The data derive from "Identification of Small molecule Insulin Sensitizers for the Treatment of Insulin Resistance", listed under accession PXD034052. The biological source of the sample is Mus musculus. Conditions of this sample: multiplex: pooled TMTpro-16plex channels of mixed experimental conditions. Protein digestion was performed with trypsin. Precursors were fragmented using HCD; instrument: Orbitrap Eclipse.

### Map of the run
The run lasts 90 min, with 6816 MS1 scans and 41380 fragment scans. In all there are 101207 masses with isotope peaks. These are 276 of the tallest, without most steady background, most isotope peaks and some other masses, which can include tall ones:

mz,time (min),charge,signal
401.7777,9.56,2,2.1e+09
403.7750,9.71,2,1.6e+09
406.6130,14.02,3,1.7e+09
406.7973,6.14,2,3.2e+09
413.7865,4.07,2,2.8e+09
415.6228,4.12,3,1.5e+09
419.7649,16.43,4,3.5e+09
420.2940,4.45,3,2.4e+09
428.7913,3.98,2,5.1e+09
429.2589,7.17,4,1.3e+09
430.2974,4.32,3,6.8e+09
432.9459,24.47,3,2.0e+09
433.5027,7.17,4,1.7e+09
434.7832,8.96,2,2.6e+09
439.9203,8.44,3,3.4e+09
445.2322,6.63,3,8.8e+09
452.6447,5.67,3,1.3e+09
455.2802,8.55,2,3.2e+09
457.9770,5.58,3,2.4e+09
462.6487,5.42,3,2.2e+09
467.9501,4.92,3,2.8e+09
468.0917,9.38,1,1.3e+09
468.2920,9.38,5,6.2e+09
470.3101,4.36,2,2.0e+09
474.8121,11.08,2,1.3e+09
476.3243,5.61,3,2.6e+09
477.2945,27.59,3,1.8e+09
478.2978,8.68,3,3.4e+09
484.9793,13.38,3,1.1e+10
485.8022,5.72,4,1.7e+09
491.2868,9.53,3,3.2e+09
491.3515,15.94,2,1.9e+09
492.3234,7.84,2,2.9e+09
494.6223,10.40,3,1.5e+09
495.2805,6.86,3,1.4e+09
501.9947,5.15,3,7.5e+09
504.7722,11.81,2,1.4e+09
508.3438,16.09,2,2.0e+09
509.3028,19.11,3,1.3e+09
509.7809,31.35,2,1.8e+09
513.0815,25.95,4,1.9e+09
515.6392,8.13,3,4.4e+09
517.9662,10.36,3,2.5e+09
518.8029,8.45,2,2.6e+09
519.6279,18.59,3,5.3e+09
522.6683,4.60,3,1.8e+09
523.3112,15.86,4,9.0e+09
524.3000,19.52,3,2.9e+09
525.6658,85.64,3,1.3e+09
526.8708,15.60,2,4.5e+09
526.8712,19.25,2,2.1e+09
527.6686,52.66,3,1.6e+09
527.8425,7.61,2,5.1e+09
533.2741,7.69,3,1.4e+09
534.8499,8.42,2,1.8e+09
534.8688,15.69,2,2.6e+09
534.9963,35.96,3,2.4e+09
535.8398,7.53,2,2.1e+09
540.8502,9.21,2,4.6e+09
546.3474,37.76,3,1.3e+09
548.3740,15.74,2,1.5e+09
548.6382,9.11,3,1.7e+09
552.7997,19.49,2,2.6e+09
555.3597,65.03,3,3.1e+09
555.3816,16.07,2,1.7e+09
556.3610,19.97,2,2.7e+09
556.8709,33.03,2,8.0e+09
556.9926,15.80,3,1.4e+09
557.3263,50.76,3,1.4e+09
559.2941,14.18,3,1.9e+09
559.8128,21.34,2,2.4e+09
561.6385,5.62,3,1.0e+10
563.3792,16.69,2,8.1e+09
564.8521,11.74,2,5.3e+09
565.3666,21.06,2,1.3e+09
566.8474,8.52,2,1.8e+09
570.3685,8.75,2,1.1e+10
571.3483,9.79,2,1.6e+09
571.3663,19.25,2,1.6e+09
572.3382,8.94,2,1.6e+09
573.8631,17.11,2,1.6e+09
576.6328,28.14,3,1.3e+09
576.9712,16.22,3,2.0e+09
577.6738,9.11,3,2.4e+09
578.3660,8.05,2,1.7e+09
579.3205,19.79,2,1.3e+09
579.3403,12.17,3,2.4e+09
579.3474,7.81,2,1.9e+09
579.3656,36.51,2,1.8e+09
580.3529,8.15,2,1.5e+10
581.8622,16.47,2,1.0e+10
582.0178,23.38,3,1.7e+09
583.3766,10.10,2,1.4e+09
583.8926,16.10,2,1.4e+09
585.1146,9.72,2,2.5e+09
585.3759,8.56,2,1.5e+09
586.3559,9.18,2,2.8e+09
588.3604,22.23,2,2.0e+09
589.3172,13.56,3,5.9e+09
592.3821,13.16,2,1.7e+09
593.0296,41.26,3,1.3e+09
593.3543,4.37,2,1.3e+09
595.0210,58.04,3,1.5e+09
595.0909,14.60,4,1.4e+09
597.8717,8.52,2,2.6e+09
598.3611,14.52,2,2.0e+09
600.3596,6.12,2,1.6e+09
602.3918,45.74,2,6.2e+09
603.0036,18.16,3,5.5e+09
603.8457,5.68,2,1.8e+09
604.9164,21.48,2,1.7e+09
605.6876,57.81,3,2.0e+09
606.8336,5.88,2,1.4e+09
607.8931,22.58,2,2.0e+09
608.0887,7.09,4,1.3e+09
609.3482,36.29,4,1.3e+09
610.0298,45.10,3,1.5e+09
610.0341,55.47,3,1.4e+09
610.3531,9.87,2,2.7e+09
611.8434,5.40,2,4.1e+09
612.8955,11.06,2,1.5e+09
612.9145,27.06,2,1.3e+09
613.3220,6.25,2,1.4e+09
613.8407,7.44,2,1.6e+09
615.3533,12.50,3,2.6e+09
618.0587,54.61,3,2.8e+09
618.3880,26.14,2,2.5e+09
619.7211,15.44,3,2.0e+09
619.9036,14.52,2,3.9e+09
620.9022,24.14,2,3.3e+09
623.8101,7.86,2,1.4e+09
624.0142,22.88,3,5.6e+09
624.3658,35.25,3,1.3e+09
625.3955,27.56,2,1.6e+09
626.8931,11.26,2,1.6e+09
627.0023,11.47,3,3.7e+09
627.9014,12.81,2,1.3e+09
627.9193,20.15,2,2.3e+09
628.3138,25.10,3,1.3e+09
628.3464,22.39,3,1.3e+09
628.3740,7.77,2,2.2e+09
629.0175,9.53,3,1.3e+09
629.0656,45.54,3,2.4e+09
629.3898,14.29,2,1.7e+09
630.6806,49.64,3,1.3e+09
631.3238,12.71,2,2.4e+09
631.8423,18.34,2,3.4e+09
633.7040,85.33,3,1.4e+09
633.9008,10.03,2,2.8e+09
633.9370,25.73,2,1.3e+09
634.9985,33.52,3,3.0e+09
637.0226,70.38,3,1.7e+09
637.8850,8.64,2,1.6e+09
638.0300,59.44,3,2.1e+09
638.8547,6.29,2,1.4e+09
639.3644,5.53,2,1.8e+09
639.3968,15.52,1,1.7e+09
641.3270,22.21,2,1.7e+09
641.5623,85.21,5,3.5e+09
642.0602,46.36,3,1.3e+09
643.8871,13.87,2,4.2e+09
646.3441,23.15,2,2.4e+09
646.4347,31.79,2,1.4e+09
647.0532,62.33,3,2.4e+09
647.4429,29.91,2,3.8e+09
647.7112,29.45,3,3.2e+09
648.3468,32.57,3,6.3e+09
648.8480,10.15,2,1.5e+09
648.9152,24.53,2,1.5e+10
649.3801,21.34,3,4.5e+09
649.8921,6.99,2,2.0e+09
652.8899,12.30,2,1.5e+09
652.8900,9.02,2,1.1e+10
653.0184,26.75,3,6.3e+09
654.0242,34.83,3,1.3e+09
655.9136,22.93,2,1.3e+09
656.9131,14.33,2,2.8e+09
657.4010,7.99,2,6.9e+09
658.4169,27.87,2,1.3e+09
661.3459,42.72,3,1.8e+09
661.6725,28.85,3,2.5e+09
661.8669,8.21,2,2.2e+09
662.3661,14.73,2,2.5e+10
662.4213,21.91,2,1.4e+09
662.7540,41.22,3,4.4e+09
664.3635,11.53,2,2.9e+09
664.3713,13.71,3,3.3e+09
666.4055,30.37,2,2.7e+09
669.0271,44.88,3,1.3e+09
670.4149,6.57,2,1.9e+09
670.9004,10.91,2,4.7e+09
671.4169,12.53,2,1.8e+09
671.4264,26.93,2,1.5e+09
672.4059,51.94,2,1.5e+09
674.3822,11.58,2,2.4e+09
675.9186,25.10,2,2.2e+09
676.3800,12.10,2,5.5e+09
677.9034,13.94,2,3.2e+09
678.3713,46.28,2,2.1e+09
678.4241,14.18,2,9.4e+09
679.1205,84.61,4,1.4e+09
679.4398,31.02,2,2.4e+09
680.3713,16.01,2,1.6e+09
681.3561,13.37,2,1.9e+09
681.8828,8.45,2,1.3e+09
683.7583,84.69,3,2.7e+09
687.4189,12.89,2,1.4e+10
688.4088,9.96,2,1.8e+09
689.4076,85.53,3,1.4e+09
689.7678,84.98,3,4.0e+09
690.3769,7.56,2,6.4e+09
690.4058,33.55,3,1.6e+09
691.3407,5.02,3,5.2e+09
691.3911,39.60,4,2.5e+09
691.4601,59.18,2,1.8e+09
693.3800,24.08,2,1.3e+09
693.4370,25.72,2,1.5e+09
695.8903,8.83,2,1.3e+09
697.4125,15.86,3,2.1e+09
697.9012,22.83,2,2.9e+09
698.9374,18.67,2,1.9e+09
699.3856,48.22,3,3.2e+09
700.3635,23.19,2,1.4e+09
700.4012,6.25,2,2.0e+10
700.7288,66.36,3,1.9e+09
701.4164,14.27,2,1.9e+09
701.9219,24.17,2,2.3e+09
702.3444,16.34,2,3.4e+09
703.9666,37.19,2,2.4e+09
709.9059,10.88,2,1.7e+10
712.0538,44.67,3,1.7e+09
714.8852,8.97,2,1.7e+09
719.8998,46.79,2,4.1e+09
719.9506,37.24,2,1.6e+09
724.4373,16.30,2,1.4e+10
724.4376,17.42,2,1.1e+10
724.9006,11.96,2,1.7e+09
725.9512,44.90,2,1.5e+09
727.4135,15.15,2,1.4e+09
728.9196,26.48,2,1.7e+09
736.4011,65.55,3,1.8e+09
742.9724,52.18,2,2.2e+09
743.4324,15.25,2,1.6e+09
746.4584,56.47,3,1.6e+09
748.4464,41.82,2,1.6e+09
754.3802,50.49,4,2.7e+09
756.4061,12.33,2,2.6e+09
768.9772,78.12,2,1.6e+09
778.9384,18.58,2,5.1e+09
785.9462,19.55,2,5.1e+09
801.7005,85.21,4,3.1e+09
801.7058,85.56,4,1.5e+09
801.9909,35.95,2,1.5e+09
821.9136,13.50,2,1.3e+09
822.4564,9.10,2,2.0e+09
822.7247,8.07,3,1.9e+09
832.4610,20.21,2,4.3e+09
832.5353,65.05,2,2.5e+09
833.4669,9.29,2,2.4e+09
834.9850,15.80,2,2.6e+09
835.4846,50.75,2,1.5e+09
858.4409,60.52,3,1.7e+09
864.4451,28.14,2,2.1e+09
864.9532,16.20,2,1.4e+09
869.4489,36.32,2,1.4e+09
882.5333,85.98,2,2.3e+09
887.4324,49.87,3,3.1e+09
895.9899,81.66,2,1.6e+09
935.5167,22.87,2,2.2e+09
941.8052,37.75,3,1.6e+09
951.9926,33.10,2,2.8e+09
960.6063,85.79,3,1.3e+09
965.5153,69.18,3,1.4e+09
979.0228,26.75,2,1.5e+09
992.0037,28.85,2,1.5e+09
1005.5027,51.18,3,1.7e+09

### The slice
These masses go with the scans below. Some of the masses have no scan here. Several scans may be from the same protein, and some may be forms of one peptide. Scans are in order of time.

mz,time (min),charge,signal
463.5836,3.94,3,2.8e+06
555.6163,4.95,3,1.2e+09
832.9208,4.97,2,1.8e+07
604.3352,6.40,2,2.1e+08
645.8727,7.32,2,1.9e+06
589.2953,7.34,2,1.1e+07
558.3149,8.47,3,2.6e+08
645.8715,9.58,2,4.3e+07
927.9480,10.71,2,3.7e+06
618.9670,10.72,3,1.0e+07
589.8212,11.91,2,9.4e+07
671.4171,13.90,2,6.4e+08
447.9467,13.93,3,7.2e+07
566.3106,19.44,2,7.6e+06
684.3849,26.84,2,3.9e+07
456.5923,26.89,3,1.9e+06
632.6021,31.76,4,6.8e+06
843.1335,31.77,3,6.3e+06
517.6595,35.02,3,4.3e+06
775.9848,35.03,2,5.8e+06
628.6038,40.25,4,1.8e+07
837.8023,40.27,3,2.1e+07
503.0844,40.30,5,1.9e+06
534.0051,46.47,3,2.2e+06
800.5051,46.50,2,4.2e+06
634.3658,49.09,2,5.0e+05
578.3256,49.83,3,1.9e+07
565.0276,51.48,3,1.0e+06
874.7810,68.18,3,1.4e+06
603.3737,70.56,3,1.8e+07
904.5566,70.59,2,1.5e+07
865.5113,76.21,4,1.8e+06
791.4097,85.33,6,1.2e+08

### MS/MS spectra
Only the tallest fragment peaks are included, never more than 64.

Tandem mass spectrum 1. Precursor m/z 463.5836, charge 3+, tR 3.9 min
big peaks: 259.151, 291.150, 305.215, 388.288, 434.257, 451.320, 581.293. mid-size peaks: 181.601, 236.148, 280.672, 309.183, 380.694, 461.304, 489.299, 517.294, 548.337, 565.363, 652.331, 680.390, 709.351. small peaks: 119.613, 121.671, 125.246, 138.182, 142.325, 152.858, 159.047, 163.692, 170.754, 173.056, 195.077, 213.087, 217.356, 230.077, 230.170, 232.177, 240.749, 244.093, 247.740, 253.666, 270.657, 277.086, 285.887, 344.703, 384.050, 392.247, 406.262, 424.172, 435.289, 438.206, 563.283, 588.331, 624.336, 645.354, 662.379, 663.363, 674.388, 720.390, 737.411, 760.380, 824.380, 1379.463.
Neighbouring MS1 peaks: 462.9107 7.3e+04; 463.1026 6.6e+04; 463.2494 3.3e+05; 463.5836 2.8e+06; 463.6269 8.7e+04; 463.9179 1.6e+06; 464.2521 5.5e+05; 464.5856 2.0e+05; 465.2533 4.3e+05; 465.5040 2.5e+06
Ions assigned:
451.320 y1
565.363 y2
680.390 y3
737.411 y4
434.257 b1
581.293 b2
652.331 b3
709.351 b4
824.380 b5
548.337 y2-NH3
662.379 y3-H2O
663.363 y3-NH3
720.390 y4-NH3
517.294 b2-CH4SO
563.283 b2-H2O
588.331 b3-CH4SO
645.354 b4-CH4SO
760.380 b5-CH4SO
406.262 a1
624.336 a3
173.056 GD internal
230.077 DN internal
244.093 AGD internal
305.215 whole tag
Proposed sequence: [TMTpro]-EM[Oxidation]AGDNK[TMTpro], probability 99%
Protein: Stress-70 protein, mitochondrial (Hspa9, P38647)

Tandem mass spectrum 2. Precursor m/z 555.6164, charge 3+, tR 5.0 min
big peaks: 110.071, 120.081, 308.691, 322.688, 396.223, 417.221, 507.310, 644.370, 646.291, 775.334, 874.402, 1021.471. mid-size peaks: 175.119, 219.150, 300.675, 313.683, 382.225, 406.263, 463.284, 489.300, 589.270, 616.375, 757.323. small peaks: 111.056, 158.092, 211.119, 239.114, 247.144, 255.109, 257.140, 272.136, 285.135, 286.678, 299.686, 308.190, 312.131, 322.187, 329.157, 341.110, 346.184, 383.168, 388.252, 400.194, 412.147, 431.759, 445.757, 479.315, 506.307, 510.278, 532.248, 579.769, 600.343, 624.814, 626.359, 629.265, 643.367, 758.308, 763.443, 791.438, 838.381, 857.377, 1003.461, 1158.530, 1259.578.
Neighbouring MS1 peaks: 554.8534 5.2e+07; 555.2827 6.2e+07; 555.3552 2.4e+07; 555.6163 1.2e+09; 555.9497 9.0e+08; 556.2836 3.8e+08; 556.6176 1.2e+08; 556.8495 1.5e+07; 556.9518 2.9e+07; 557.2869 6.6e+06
Ions assigned:
175.119 y1
346.184 y3
417.221 y4
532.248 y5
589.270 y6
646.291 y7
775.334 y8
874.402 y9
1021.471 y10
1158.530 y11
579.769 y11++
1259.578 y12
406.263 b1
507.310 b2
644.370 b3
322.688 b3++
791.438 b4
396.223 b4++
445.757 b5++
510.278 b6++
624.814 b9++
158.092 y1-NH3
272.136 y2-NH3
329.157 y3-NH3
400.194 y4-NH3
629.265 y7-NH3
757.323 y8-H2O
758.308 y8-NH3
857.377 y9-NH3
1003.461 y10-H2O
489.300 b2-H2O
626.359 b3-H2O
313.683 b3-H2O++
479.315 a2
616.375 a3
763.443 a4
211.119 TH-CO internal
219.150 FV-CO internal
239.114 TH internal
247.144 FV internal
257.140 HF-CO internal
285.135 HF internal
110.071 imm H
120.081 imm F
Proposed sequence: [TMTpro]-TTHFVEGGDAGNR, probability 99%
Protein: Large ribosomal subunit protein uL30 (Rpl7, P14148)

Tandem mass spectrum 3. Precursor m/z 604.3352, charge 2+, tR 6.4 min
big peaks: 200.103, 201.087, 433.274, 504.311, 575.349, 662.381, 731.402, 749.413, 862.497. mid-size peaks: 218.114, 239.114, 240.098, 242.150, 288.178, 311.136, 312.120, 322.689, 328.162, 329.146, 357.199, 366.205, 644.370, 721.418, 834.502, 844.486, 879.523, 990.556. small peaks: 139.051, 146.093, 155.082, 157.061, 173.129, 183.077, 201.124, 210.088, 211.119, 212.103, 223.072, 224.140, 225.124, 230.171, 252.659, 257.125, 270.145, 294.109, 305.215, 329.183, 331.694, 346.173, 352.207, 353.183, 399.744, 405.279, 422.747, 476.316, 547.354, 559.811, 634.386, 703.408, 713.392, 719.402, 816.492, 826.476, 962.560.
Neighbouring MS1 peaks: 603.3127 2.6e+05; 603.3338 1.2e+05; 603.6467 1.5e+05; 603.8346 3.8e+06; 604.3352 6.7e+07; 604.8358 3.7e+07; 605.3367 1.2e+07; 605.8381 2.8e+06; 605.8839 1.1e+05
Ions assigned:
218.114 y2
346.173 y3
433.274 b1
504.311 b2
575.349 b3
662.381 b4
749.413 b5
862.497 b6
990.556 b7
200.103 y2-H2O
201.087 y2-NH3
328.162 y3-H2O
329.146 y3-NH3
644.370 b4-H2O
731.402 b5-H2O
844.486 b6-H2O
405.279 a1
476.316 a2
547.354 a3
634.386 a4
721.418 a5
834.502 a6
962.560 a7
173.129 SL-CO internal
201.124 SL internal
242.150 LQ internal
257.125 QQ internal
329.183 SLQ internal
305.215 whole tag
Proposed sequence: [TMTpro]-QAASSLQQA, probability 99%
Protein: Stress-70 protein, mitochondrial (Hspa9, P38647)

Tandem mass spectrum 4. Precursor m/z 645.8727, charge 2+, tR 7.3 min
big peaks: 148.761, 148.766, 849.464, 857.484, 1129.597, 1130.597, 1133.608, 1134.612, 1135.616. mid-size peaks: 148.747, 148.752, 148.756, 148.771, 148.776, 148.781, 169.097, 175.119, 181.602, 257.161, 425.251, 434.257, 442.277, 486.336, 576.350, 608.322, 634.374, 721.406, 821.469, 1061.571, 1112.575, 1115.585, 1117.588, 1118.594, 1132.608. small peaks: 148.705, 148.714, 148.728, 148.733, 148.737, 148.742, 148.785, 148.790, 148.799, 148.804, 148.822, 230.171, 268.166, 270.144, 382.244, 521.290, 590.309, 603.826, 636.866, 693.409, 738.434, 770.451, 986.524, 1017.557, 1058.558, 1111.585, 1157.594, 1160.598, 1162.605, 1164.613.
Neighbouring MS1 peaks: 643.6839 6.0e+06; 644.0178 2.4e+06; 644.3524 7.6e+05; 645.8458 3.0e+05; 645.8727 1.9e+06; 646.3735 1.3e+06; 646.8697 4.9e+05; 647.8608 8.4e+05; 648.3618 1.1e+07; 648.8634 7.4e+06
Ions assigned:
175.119 y1
442.277 y4
770.451 y7
857.484 y8
434.257 b1
521.290 b2
608.322 b3
721.406 b4
849.464 b5
1017.557 b7
257.161 y2-NH3
425.251 y4-NH3
590.309 b3-H2O
693.409 a4
821.469 a5
636.866 precursor-H2O++
268.166 PAV internal
Proposed sequence: [TMTpro]-ESSLQPAVR, probability 99%
Protein: Alpha-1,3-mannosyl-glycoprotein 4-beta-N-acetylglucosaminyltransferase B (Mgat4b, Q812F8)

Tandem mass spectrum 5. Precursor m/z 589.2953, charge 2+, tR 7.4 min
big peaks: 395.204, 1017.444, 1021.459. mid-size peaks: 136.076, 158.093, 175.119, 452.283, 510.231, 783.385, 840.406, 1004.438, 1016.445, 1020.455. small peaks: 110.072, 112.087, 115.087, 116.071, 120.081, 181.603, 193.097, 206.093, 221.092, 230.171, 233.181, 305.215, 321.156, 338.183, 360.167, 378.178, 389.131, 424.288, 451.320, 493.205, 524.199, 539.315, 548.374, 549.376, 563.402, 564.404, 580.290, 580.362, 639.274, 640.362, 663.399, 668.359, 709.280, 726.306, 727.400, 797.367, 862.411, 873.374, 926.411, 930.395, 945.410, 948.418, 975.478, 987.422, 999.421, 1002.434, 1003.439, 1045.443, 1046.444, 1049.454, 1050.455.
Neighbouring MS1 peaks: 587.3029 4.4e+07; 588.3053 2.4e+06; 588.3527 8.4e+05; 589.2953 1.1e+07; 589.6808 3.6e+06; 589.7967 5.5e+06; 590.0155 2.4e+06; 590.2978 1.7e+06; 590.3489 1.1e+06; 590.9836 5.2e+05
Ions assigned:
175.119 y1
338.183 y2
395.204 y3
510.231 y4
639.274 y5
726.306 y6
452.283 b1
539.315 b2
668.359 b3
783.385 b4
840.406 b5
158.093 y1-NH3
321.156 y2-NH3
378.178 y3-NH3
493.205 y4-NH3
709.280 y6-NH3
424.288 a1
640.362 a3
580.290 precursor-H2O++
193.097 GY-CO internal
221.092 GY internal
389.131 SEDG internal
112.087 imm R-NH3
120.081 imm F
136.076 imm Y
305.215 whole tag
Proposed sequence: [TMTpro]-FSEDGYR, probability 98%
Protein: Frizzled-2 (Fzd2, Q9JIP6)

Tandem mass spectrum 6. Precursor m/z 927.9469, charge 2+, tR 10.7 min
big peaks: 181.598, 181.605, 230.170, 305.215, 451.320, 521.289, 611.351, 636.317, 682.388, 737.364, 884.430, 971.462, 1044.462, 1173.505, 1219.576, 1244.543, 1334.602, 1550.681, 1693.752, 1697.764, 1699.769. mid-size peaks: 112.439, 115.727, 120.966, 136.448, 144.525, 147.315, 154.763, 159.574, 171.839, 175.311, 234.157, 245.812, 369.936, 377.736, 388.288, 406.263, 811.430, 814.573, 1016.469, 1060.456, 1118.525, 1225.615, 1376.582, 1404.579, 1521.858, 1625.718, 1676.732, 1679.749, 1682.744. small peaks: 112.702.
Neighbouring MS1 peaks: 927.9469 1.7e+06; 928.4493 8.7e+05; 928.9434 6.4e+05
Ions assigned:
451.320 y1
611.351 y2
682.388 y3
811.430 y4
971.462 y5
1118.525 y6
1219.576 y7
1334.602 y8
406.263 b1
521.289 b2
636.317 b3
737.364 b4
884.430 b5
1044.462 b6
1173.505 b7
1244.543 b8
1404.579 b9
1016.469 a6
1376.582 a9
305.215 whole tag
Proposed sequence: [TMTpro]-TDDTFC[Carbamidomethyl]EAC[Carbamidomethyl]K[TMTpro], probability 99%
Protein: Ras-related protein Rab-12 (Rab12, P35283)

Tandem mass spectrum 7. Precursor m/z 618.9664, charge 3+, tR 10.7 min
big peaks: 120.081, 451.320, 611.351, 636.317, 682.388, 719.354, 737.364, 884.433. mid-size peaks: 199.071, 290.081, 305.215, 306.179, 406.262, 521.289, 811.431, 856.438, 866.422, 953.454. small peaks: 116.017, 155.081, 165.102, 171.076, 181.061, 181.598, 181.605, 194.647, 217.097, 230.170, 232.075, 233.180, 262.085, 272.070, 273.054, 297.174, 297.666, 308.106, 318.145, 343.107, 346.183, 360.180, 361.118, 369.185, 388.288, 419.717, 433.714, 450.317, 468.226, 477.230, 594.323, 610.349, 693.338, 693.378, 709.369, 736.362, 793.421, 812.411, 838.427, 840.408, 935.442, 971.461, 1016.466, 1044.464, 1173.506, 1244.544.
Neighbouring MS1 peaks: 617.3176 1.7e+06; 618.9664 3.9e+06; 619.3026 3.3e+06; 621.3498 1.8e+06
Same neutral mass as scan 6, at another charge and at about the same time. Shared peaks include that scan's b6, b7, b8, y1, y2, y3, y4 and y5.
Ions assigned:
451.320 y1
611.351 y2
306.179 y2++
682.388 y3
811.431 y4
971.461 y5
406.262 b1
521.289 b2
636.317 b3
737.364 b4
884.433 b5
1044.464 b6
1173.506 b7
1244.544 b8
594.323 y2-NH3
297.666 y2-NH3++
793.421 y4-H2O
953.454 y5-H2O
477.230 y5-H2O++
719.354 b4-H2O
866.422 b5-H2O
709.369 a4
856.438 a5
1016.466 a6
232.075 AC[Carbamidomethyl] internal
262.085 C[Carbamidomethyl]E-CO internal
272.070 C[Carbamidomethyl]E-H2O internal
290.081 C[Carbamidomethyl]E internal
308.106 FC[Carbamidomethyl] internal
343.107 C[Carbamidomethyl]EA-H2O internal
361.118 C[Carbamidomethyl]EA internal
120.081 imm F
305.215 whole tag
Proposed sequence: [TMTpro]-TDDTFC[Carbamidomethyl]EAC[Carbamidomethyl]K[TMTpro], probability 99%
Protein: Ras-related protein Rab-12 (Rab12, P35283)

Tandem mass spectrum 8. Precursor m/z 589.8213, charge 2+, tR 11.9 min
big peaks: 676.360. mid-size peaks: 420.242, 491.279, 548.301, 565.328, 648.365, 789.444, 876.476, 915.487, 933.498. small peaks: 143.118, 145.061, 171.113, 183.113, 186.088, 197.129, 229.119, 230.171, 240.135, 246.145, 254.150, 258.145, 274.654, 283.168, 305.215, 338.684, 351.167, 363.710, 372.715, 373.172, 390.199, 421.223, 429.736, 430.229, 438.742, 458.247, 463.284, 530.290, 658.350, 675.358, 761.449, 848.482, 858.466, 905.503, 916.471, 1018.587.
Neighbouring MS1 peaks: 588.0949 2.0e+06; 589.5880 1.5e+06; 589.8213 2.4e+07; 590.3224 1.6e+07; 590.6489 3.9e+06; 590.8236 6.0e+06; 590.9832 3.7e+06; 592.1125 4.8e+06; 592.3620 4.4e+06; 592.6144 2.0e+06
Ions assigned:
246.145 y2
390.199 y4
420.242 b1
491.279 b2
548.301 b3
676.360 b4
789.444 b5
876.476 b6
933.498 b7
229.119 y2-NH3
373.172 y4-NH3
530.290 b3-H2O
658.350 b4-H2O
858.466 b6-H2O
915.487 b7-H2O
916.471 b7-NH3
463.284 a2
648.365 a4
761.449 a5
848.482 a6
905.503 a7
143.118 GL-CO internal
145.061 SG internal
171.113 GL internal
186.088 GQ internal
240.135 ISG-H2O internal
258.145 ISG internal
305.215 whole tag
Proposed sequence: [TMTpro]-DAGQISGLN, probability 99%
Protein: Stress-70 protein, mitochondrial (Hspa9, P38647)

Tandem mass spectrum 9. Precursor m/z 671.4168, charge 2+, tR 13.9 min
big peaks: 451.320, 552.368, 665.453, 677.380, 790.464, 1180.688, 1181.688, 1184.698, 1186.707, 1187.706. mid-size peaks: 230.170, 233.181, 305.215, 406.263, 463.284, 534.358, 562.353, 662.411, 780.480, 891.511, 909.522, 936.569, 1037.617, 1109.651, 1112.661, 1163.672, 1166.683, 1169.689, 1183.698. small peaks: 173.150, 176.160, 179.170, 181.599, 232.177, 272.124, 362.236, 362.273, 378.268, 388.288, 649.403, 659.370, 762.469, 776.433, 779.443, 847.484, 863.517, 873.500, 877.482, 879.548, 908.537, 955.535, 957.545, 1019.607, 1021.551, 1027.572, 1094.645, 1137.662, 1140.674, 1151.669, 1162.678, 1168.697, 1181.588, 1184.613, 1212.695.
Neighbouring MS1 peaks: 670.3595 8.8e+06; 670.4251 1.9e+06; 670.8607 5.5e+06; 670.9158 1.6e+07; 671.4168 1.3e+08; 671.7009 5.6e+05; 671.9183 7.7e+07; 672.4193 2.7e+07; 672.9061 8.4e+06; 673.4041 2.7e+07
Ions assigned:
451.320 y1
552.368 y2
665.453 y3
780.480 y4
879.548 y5
936.569 y6
406.263 b1
463.284 b2
562.353 b3
677.380 b4
790.464 b5
891.511 b6
762.469 y4-H2O
659.370 b4-H2O
873.500 b6-H2O
378.268 a1
534.358 a3
863.517 a6
662.411 precursor-H2O++
272.124 GVD internal
305.215 whole tag
Proposed sequence: [TMTpro]-TGVDLTK[TMTpro], probability 99%
Protein: Stress-70 protein, mitochondrial (Hspa9, P38647)

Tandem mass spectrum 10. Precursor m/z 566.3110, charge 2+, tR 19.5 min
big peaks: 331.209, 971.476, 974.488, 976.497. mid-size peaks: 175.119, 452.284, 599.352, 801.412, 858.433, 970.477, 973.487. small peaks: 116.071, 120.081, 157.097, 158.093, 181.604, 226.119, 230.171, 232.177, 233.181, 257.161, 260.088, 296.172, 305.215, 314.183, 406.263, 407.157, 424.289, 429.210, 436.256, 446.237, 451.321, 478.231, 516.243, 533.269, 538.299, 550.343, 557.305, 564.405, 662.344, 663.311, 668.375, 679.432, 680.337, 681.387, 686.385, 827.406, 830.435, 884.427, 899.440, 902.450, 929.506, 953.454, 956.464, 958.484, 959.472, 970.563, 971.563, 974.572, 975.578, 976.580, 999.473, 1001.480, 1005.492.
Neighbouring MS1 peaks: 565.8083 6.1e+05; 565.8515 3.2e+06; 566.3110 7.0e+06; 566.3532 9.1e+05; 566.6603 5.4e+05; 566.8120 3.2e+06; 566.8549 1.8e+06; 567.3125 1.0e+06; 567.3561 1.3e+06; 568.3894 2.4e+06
Ions assigned:
175.119 y1
331.209 y3
446.237 y4
533.269 y5
680.337 y6
452.284 b1
599.352 b2
686.385 b3
801.412 b4
858.433 b5
158.093 y1-NH3
257.161 y2-NH3
314.183 y3-NH3
429.210 y4-NH3
516.243 y5-NH3
663.311 y6-NH3
668.375 b3-H2O
424.289 a1
830.435 a5
557.305 precursor-H2O++
157.097 GV internal
260.088 SDG internal
407.157 FSDG internal
120.081 imm F
305.215 whole tag
Proposed sequence: [TMTpro]-FFSDGVR, probability 99%
Protein: Inosine-5'-monophosphate dehydrogenase 1 (Impdh1, P50096)

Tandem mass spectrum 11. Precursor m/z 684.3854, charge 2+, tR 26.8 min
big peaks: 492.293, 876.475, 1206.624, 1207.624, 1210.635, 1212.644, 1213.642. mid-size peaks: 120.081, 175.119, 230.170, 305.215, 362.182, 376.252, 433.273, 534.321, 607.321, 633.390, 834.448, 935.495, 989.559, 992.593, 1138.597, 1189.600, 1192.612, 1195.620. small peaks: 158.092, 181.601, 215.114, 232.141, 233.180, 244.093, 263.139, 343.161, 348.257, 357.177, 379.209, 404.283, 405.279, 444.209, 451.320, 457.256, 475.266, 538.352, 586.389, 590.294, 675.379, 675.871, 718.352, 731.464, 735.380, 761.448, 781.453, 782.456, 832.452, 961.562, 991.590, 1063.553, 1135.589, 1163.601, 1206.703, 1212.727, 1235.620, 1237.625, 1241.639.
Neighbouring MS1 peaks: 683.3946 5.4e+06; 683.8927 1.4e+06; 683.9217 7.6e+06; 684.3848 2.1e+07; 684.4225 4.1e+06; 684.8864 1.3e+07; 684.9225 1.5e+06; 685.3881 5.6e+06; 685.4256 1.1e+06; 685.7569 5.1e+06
Ions assigned:
175.119 y1
232.141 y2
379.209 y3
492.293 y4
607.321 y5
735.380 y6
834.448 y7
935.495 y8
433.273 b1
534.321 b2
633.390 b3
761.448 b4
876.475 b5
989.559 b6
158.092 y1-NH3
215.114 y2-NH3
362.182 y3-NH3
475.266 y4-NH3
590.294 y5-NH3
718.352 y6-NH3
405.279 a1
961.562 a6
675.379 precursor-H2O++
675.871 precursor-NH3++
343.161 VQD internal
357.177 QDL internal
444.209 TVQD internal
120.081 imm F
305.215 whole tag
Proposed sequence: [TMTpro]-QTVQDLFGR, probability 99%
Protein: Stress-70 protein, mitochondrial (Hspa9, P38647)

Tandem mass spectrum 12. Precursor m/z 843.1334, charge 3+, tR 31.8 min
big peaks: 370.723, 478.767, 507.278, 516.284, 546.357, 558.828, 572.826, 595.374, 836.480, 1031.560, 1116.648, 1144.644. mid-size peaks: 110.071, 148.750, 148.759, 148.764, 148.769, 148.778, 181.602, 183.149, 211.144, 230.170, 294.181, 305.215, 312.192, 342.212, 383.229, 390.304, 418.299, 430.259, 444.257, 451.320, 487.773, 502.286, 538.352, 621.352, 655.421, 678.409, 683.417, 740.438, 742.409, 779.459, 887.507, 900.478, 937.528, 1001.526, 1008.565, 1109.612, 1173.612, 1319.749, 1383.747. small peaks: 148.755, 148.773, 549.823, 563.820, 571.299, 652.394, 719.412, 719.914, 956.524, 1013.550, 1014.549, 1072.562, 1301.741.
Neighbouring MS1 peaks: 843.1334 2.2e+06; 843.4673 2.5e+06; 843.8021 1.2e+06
Ions assigned:
451.320 y1
538.352 y2
595.374 y3
742.409 y4
900.478 y6
1001.526 y7
1072.562 y8
1173.612 y9
1383.747 y11
418.299 b1
546.357 b2
683.417 b3
342.212 b3++
740.438 b4
370.723 b4++
887.507 b5
444.257 b5++
487.773 b6++
1031.560 b7
516.284 b7++
1144.644 b8
572.826 b8++
621.352 b9++
678.409 y4-CH4SO
779.459 y5-CH4SO
836.480 y6-CH4SO
937.528 y7-CH4SO
1008.565 y8-CH4SO
1109.612 y9-CH4SO
1319.749 y11-CH4SO
956.524 b6-H2O
478.767 b6-H2O++
1013.550 b7-H2O
507.278 b7-H2O++
563.820 b8-H2O++
719.412 b11-H2O++
390.304 a1
655.421 a3
1116.648 a8
183.149 IP-CO internal
211.144 IP internal
294.181 PIT-H2O internal
312.192 PIT internal
383.229 PITA internal
110.071 imm H
305.215 whole tag
719.914 b11-H2O++ M+1
1014.549 b7-H2O M+1
Proposed sequence: [TMTpro]-IQHGFSGIPITATGTM[Oxidation]GSK[TMTpro], probability 99%
Protein: Inosine-5'-monophosphate dehydrogenase 1 (Impdh1, P50096)

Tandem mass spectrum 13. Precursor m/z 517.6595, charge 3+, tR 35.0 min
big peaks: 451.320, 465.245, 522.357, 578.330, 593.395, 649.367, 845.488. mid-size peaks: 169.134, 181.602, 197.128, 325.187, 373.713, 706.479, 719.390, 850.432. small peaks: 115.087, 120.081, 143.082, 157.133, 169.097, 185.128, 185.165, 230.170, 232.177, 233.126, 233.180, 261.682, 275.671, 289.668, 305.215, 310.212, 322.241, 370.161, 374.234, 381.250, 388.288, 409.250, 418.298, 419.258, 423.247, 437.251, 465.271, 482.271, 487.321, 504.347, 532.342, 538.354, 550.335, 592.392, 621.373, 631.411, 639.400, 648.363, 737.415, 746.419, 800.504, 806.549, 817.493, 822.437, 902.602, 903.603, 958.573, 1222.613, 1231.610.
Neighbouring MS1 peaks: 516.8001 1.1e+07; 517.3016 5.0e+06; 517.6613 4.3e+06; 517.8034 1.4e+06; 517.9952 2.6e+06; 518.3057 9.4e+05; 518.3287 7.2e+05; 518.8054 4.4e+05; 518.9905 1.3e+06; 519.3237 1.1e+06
Ions assigned:
451.320 y1
522.357 y2
261.682 y2++
593.395 y3
706.479 y4
902.602 y6
487.321 y7++
465.245 b1
578.330 b2
649.367 b3
746.419 b4
845.488 b5
958.573 b6
504.347 y2-H2O
437.251 a1
550.335 a2
621.373 a3
817.493 a5
115.087 AA-CO internal
143.082 AA internal
157.133 IA-CO internal
169.097 AP internal
169.134 PV-CO internal
185.128 IA internal
197.128 PV internal
310.212 PVL internal
381.250 IAPV internal
305.215 whole tag
903.603 y6 M+1
Proposed sequence: [TMTpro]-C[Carbamidomethyl]IAPVLAAK[TMTpro], probability 99%
Protein: Glutamine amidotransferase-like class 1 domain-containing protein 3, mitochondrial (Gatd3, Q9D172)

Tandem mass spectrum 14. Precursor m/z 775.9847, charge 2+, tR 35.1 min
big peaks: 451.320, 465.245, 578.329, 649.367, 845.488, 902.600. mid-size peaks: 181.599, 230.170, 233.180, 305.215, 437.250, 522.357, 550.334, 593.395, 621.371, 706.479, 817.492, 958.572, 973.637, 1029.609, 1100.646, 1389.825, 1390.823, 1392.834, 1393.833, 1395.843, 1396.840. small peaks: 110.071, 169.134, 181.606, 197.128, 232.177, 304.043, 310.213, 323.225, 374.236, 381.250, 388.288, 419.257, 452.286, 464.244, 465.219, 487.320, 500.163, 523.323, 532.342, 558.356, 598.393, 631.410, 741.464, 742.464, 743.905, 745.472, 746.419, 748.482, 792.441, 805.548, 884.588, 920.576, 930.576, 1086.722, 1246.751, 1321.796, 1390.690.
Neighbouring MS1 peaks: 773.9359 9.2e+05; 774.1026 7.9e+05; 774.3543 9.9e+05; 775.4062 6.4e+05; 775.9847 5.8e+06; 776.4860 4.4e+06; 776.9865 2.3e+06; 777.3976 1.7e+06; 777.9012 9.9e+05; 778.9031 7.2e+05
The same neutral mass as scan 13, at another charge and at about the same time. Recurring here: scan 13's b5, b6, y1, y2, y3, y4, y6 and y7++.
Ions assigned:
451.320 y1
522.357 y2
593.395 y3
706.479 y4
805.548 y5
902.600 y6
973.637 y7
487.320 y7++
1086.722 y8
465.245 b1
578.329 b2
649.367 b3
746.419 b4
845.488 b5
958.572 b6
1029.609 b7
1100.646 b8
437.250 a1
550.334 a2
621.371 a3
817.492 a5
930.576 a6
169.134 PV-CO internal
197.128 PV internal
310.213 PVL internal
381.250 IAPV internal
452.286 PVLAA internal
305.215 whole tag
Proposed sequence: [TMTpro]-C[Carbamidomethyl]IAPVLAAK[TMTpro], probability 99%
Protein: Glutamine amidotransferase-like class 1 domain-containing protein 3, mitochondrial (Gatd3, Q9D172)

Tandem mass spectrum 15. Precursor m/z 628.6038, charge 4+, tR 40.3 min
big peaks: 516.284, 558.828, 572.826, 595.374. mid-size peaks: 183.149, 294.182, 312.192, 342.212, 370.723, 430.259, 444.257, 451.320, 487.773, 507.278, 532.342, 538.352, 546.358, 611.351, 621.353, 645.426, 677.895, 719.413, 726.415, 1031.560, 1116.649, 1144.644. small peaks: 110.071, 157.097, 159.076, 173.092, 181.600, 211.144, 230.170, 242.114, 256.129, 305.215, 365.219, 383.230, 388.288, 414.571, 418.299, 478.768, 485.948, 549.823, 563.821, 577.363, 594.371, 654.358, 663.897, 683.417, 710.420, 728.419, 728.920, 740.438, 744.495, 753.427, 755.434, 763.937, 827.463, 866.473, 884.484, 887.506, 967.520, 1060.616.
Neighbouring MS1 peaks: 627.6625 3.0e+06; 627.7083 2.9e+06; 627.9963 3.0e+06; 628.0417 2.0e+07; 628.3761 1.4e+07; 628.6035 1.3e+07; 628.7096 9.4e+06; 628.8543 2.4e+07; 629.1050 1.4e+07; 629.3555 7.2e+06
Against scan 12, this peptide measures about 15.99 Da lighter. Shared peaks include scan 12's b7, b7++, b8, b8++, b9++, y1, y2 and y3. Moved by the same mass: that scan's y4 to 726.415, y6 to 884.484.
Ions assigned:
451.320 y1
538.352 y2
595.374 y3
726.415 y4
827.463 y5
884.484 y6
418.299 b1
546.358 b2
683.417 b3
342.212 b3++
740.438 b4
370.723 b4++
887.506 b5
444.257 b5++
487.773 b6++
1031.560 b7
516.284 b7++
1144.644 b8
572.826 b8++
621.353 b9++
677.895 b10++
728.419 b11++
763.937 b12++
577.363 y3-H2O
866.473 y6-H2O
967.520 y7-H2O
478.768 b6-H2O++
507.278 b7-H2O++
563.821 b8-H2O++
719.413 b11-H2O++
1116.649 a8
159.076 TG internal
173.092 TA internal
183.149 IP-CO internal
211.144 IP internal
294.182 PIT-H2O internal
312.192 PIT internal
383.230 PITA internal
110.071 imm H
305.215 whole tag
728.920 b11++ M+1
Proposed sequence: [TMTpro]-IQHGFSGIPITATGTMGSK[TMTpro], probability 99%
Protein: Inosine-5'-monophosphate dehydrogenase 1 (Impdh1, P50096)

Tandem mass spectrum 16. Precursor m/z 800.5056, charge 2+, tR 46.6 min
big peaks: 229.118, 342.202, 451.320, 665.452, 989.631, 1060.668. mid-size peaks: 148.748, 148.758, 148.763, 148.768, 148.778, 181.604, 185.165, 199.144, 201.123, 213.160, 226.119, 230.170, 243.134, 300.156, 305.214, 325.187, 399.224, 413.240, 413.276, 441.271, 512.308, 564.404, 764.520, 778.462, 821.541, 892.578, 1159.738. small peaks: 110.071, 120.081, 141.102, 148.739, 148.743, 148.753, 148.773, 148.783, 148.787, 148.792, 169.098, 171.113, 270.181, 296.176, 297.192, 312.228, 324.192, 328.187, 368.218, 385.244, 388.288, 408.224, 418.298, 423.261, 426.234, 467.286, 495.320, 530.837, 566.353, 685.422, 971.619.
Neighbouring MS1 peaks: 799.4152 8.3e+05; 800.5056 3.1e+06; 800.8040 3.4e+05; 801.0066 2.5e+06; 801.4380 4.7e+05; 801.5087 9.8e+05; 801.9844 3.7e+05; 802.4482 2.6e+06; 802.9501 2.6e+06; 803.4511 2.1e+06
Ions assigned:
451.320 y1
564.404 y2
665.452 y3
764.520 y4
821.541 y5
892.578 y6
989.631 y7
495.320 y7++
1060.668 y8
530.837 y8++
1159.738 y9
229.118 b2
342.202 b3
441.271 b4
971.619 y7-H2O
324.192 b3-H2O
423.261 b4-H2O
201.123 a2
413.276 a4
141.102 AP-CO internal
169.098 AP internal
171.113 VA internal
185.165 LV-CO internal
199.144 VV internal
213.160 LV internal
226.119 PAG internal
243.134 EL internal
270.181 VVA internal
312.228 LVV internal
325.187 PAGV internal
426.234 PAGVT internal
305.214 whole tag
Proposed sequence: VELVVAPAGVTLK[TMTpro], probability 99%
Protein: Inosine-5'-monophosphate dehydrogenase 1 (Impdh1, P50096)

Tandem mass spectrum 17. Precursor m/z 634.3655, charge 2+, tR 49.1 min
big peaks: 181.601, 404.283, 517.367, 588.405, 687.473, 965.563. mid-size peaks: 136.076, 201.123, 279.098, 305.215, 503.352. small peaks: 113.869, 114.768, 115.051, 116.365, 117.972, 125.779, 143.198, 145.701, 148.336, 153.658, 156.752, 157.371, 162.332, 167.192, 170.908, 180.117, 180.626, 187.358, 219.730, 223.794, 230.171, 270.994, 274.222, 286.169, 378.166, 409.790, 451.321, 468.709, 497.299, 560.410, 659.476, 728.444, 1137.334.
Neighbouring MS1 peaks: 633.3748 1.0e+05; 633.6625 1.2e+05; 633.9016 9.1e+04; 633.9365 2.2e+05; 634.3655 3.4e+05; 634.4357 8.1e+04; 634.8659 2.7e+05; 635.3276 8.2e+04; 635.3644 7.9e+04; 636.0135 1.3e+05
Ions assigned:
404.283 b1
517.367 b2
588.405 b3
687.473 b4
965.563 b6
115.051 y2-H2O
560.410 a3
659.476 a4
279.098 YD internal
378.166 VYD internal
136.076 imm Y
305.215 whole tag
Proposed sequence: [TMTpro]-VIAVYDLGGG, probability 95%
Protein: Stress-70 protein, mitochondrial (Hspa9, P38647)

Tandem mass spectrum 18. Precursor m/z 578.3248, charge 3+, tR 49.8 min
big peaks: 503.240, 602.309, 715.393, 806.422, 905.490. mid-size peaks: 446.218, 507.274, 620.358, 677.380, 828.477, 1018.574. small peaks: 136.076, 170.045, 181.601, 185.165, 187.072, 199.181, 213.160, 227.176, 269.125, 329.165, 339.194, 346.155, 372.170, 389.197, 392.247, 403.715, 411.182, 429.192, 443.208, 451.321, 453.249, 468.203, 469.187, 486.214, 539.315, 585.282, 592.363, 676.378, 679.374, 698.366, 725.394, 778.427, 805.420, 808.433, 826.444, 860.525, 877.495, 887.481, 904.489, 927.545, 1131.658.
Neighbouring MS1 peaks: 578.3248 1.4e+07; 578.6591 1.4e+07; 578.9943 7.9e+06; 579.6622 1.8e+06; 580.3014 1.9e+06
Ions assigned:
389.197 y3
446.218 y4
503.240 y5
602.309 y6
715.393 y7
828.477 y8
927.545 y9
392.247 b1
507.274 b2
620.358 b3
677.380 b4
806.422 b5
905.490 b6
1018.574 b7
1131.658 b8
372.170 y3-NH3
429.192 y4-NH3
486.214 y5-NH3
585.282 y6-NH3
698.366 y7-NH3
887.481 b6-H2O
592.363 a3
778.427 a5
877.495 a6
185.165 VI-CO internal
187.072 GE internal
199.181 IL-CO internal
213.160 VI internal
227.176 IL internal
Proposed sequence: [TMTpro]-SDIGEVILVGGMT[Dehydrated]R, probability 85% / anything else, probability 15%
Protein: Stress-70 protein, mitochondrial (Hspa9, P38647)

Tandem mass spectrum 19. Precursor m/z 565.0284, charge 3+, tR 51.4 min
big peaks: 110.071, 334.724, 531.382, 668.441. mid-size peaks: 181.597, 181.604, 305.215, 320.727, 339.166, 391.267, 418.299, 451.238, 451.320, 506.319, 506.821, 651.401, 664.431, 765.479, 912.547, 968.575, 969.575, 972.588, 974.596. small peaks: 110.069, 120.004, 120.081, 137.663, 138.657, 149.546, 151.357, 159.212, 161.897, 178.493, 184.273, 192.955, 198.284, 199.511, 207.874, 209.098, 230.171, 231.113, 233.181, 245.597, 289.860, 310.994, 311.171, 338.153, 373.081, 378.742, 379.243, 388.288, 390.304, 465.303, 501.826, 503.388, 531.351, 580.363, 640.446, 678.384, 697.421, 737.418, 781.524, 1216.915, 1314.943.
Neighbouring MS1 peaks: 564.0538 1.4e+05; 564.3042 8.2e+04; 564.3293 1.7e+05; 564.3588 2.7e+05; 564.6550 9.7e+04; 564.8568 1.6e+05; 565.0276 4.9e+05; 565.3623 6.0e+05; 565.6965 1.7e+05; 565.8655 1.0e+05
Ions assigned:
451.320 y1
664.431 y3
765.479 y4
912.547 y5
418.299 b1
531.382 b2
668.441 b3
334.724 b3++
781.524 b4
391.267 b4++
506.319 b6-H2O++
390.304 a1
503.388 a2
640.446 a3
110.071 imm H
120.081 imm F
305.215 whole tag
Proposed sequence: [TMTpro]-LLHIFTVNK[TMTpro], probability 99%
Protein: Transient receptor potential cation channel subfamily M member 4 (Trpm4, Q7TN37)

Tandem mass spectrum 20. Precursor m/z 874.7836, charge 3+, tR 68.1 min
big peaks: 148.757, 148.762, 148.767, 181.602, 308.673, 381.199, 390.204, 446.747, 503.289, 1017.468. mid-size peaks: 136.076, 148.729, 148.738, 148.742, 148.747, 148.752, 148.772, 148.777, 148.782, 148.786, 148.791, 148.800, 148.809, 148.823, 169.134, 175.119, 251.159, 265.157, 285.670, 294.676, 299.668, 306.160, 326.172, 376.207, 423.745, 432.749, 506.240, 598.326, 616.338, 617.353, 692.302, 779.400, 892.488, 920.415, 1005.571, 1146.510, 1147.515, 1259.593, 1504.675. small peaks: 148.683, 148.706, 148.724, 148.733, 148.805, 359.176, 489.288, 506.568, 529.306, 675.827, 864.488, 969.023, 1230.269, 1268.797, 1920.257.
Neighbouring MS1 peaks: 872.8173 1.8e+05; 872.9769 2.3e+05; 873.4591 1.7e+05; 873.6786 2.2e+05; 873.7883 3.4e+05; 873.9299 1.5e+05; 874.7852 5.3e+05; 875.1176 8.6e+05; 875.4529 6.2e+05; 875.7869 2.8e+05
Ions assigned:
175.119 y1
306.160 y2
506.240 y4
692.302 y6
920.415 y8
1017.468 y9
1146.510 y10
1259.593 y11
1504.675 y13
529.306 b2
265.157 b2++
616.338 b3
308.673 b3++
779.400 b4
390.204 b4++
892.488 b5
446.747 b5++
1005.571 b6
503.289 b6++
598.326 b3-H2O
299.668 b3-H2O++
381.199 b4-H2O++
864.488 a5
326.172 EPV internal
359.176 INM internal
136.076 imm Y
1147.515 y10 M+1
Proposed sequence: [TMTpro]-SHSYILINMLEPVEADAEMR, probability 99%
Protein: Non-structural maintenance of chromosomes element 3 homolog (Nsmce3, Q9CPR8)

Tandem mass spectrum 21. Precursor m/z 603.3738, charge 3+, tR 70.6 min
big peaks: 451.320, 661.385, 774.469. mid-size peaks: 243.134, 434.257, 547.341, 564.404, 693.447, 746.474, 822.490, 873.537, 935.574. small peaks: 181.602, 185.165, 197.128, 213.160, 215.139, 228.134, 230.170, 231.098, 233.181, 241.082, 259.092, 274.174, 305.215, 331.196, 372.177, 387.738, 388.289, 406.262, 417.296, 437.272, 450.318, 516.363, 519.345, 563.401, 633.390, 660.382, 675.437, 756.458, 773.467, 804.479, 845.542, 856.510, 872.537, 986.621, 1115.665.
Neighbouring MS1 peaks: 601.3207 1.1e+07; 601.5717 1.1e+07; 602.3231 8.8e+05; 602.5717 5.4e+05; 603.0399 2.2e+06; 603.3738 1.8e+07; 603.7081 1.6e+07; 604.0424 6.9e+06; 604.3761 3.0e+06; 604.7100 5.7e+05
Ions assigned:
451.320 y1
564.404 y2
693.447 y3
822.490 y4
935.574 y5
434.257 b1
547.341 b2
661.385 b3
774.469 b4
873.537 b5
986.621 b6
1115.665 b7
675.437 y3-H2O
804.479 y4-H2O
756.458 b4-H2O
856.510 b5-NH3
406.262 a1
519.345 a2
633.390 a3
746.474 a4
845.542 a5
185.165 LV-CO internal
213.160 LV internal
215.139 LE-CO internal
228.134 LN internal
231.098 EE-CO internal
241.082 EE-H2O internal
243.134 LE internal
259.092 EE internal
372.177 LEE internal
305.215 whole tag
Proposed sequence: [TMTpro]-ELNLVLEEIK[TMTpro], probability 99%
Protein: Alpha-1,3-mannosyl-glycoprotein 4-beta-N-acetylglucosaminyltransferase B (Mgat4b, Q812F8)

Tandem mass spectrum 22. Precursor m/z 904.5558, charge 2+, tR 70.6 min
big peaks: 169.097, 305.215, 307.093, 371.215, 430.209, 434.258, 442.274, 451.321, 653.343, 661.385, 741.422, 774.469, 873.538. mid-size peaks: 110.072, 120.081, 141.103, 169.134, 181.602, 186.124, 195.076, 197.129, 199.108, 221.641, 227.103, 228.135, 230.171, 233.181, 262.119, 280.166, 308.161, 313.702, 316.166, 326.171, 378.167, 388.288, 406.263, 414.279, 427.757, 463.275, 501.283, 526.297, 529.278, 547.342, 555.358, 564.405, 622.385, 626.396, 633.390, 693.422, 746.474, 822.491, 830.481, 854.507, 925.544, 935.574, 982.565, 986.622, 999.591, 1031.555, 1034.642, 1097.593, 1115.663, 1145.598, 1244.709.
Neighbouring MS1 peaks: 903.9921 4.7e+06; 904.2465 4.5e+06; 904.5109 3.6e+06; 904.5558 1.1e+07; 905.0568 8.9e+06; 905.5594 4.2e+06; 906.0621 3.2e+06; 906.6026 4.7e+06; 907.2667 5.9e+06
The same neutral mass as scan 21, in a different charge state and at about the same time. Recurring here: scan 21's b4, b5, b6, b7, y1, y2, y4 and y5.
Ions assigned:
451.321 y1
564.405 y2
822.491 y4
935.574 y5
1034.642 y6
434.258 b1
547.342 b2
661.385 b3
774.469 b4
873.538 b5
986.622 b6
1115.663 b7
1244.709 b8
622.385 y8-H2O++
406.263 a1
633.390 a3
746.474 a4
305.215 whole tag
Proposed sequence: [TMTpro]-ELNLVLEEIK[TMTpro], probability 99%
Protein: Alpha-1,3-mannosyl-glycoprotein 4-beta-N-acetylglucosaminyltransferase B (Mgat4b, Q812F8)

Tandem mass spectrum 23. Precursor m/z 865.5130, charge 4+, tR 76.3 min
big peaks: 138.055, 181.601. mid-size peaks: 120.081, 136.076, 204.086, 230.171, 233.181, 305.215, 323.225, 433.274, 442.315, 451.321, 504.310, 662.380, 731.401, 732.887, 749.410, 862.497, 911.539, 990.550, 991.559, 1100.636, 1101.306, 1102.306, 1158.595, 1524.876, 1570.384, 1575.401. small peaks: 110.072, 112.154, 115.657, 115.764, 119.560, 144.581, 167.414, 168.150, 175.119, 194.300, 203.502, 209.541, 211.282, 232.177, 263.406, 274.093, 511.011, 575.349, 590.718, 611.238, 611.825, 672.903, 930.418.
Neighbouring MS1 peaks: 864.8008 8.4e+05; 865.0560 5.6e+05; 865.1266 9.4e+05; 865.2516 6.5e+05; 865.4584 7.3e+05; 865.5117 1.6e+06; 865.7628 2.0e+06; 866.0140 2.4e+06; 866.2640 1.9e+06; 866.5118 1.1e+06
Against scan 3, this peptide measures about 2251.37 Da heavier. Shared peaks include scan 3's b1, b2, b3, b4, b5, b6 and b7.
Ions assigned:
451.321 y1
442.315 y2++
1524.876 y7
433.274 b1
504.310 b2
575.349 b3
662.380 b4
749.410 b5
862.497 b6
990.550 b7
911.539 b12++
731.401 b5-H2O
120.081 imm F
136.076 imm Y
305.215 whole tag
991.559 b7 M+1
Proposed sequence: [TMTpro]-QAASSLQQASLK[TMTpro]LFEMAYK[TMTpro]K[TMTpro], probability 99%
Protein: Stress-70 protein, mitochondrial (Hspa9, P38647)

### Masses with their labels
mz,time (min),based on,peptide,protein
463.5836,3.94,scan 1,[TMTpro]-EM[Oxidation]AGDNK[TMTpro],Hspa9
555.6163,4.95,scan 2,[TMTpro]-TTHFVEGGDAGNR,Rpl7
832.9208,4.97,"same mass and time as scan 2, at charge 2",[TMTpro]-TTHFVEGGDAGNR,Rpl7
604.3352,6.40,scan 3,[TMTpro]-QAASSLQQA,Hspa9
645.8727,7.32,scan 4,[TMTpro]-ESSLQPAVR,Mgat4b
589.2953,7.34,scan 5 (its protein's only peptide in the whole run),[TMTpro]-FSEDGYR,Fzd2 (rests on one peptide)
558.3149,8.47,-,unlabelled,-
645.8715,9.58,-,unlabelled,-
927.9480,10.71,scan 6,[TMTpro]-TDDTFC[Carbamidomethyl]EAC[Carbamidomethyl]K[TMTpro],Rab12
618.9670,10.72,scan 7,[TMTpro]-TDDTFC[Carbamidomethyl]EAC[Carbamidomethyl]K[TMTpro],Rab12
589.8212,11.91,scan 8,[TMTpro]-DAGQISGLN,Hspa9
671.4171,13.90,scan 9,[TMTpro]-TGVDLTK[TMTpro],Hspa9
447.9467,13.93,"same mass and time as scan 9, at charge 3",[TMTpro]-TGVDLTK[TMTpro],Hspa9
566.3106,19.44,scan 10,[TMTpro]-FFSDGVR,Impdh1
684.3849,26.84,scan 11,[TMTpro]-QTVQDLFGR,Hspa9
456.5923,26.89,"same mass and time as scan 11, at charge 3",[TMTpro]-QTVQDLFGR,Hspa9
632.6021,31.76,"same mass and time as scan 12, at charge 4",[TMTpro]-IQHGFSGIPITATGTM[Oxidation]GSK[TMTpro],Impdh1
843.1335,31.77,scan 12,[TMTpro]-IQHGFSGIPITATGTM[Oxidation]GSK[TMTpro],Impdh1
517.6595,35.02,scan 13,[TMTpro]-C[Carbamidomethyl]IAPVLAAK[TMTpro],Gatd3
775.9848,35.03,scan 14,[TMTpro]-C[Carbamidomethyl]IAPVLAAK[TMTpro],Gatd3
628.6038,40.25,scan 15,[TMTpro]-IQHGFSGIPITATGTMGSK[TMTpro],Impdh1
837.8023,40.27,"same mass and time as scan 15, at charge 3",[TMTpro]-IQHGFSGIPITATGTMGSK[TMTpro],Impdh1
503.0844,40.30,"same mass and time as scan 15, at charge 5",[TMTpro]-IQHGFSGIPITATGTMGSK[TMTpro],Impdh1
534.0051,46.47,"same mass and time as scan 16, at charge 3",VELVVAPAGVTLK[TMTpro],Impdh1
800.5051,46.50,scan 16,VELVVAPAGVTLK[TMTpro],Impdh1
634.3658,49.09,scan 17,[TMTpro]-VIAVYDLGGG,Hspa9
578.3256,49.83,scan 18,[TMTpro]-SDIGEVILVGGMT[Dehydrated]R,Hspa9
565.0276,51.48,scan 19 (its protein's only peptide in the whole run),[TMTpro]-LLHIFTVNK[TMTpro],Trpm4 (rests on one peptide)
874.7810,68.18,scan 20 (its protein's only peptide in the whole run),[TMTpro]-SHSYILINMLEPVEADAEMR,Nsmce3 (rests on one peptide)
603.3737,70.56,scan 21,[TMTpro]-ELNLVLEEIK[TMTpro],Mgat4b
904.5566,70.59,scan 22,[TMTpro]-ELNLVLEEIK[TMTpro],Mgat4b
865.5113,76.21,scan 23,[TMTpro]-QAASSLQQASLK[TMTpro]LFEMAYK[TMTpro]K[TMTpro],Hspa9
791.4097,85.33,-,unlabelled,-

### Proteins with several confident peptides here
- Scans 1, 3, 8, 9, 11, 17, 18 and 23: 8 peptides of Stress-70 protein, mitochondrial (Hspa9, P38647). These scans cover residues 207-215, 239-248, 294-300, 378-391, 397-405, 492-498 and 635-654 of its 679 residues.
- Scans 4, 21 and 22: 2 peptides of Alpha-1,3-mannosyl-glycoprotein 4-beta-N-acetylglucosaminyltransferase B (Mgat4b, Q812F8). These scans cover residues 63-72 and 126-134 of its 548 residues.
- Scans 10, 12, 15 and 16: 3 peptides of Inosine-5'-monophosphate dehydrogenase 1 (Impdh1, P50096). These scans cover residues 135-153, 183-195 and 401-407 of its 514 residues.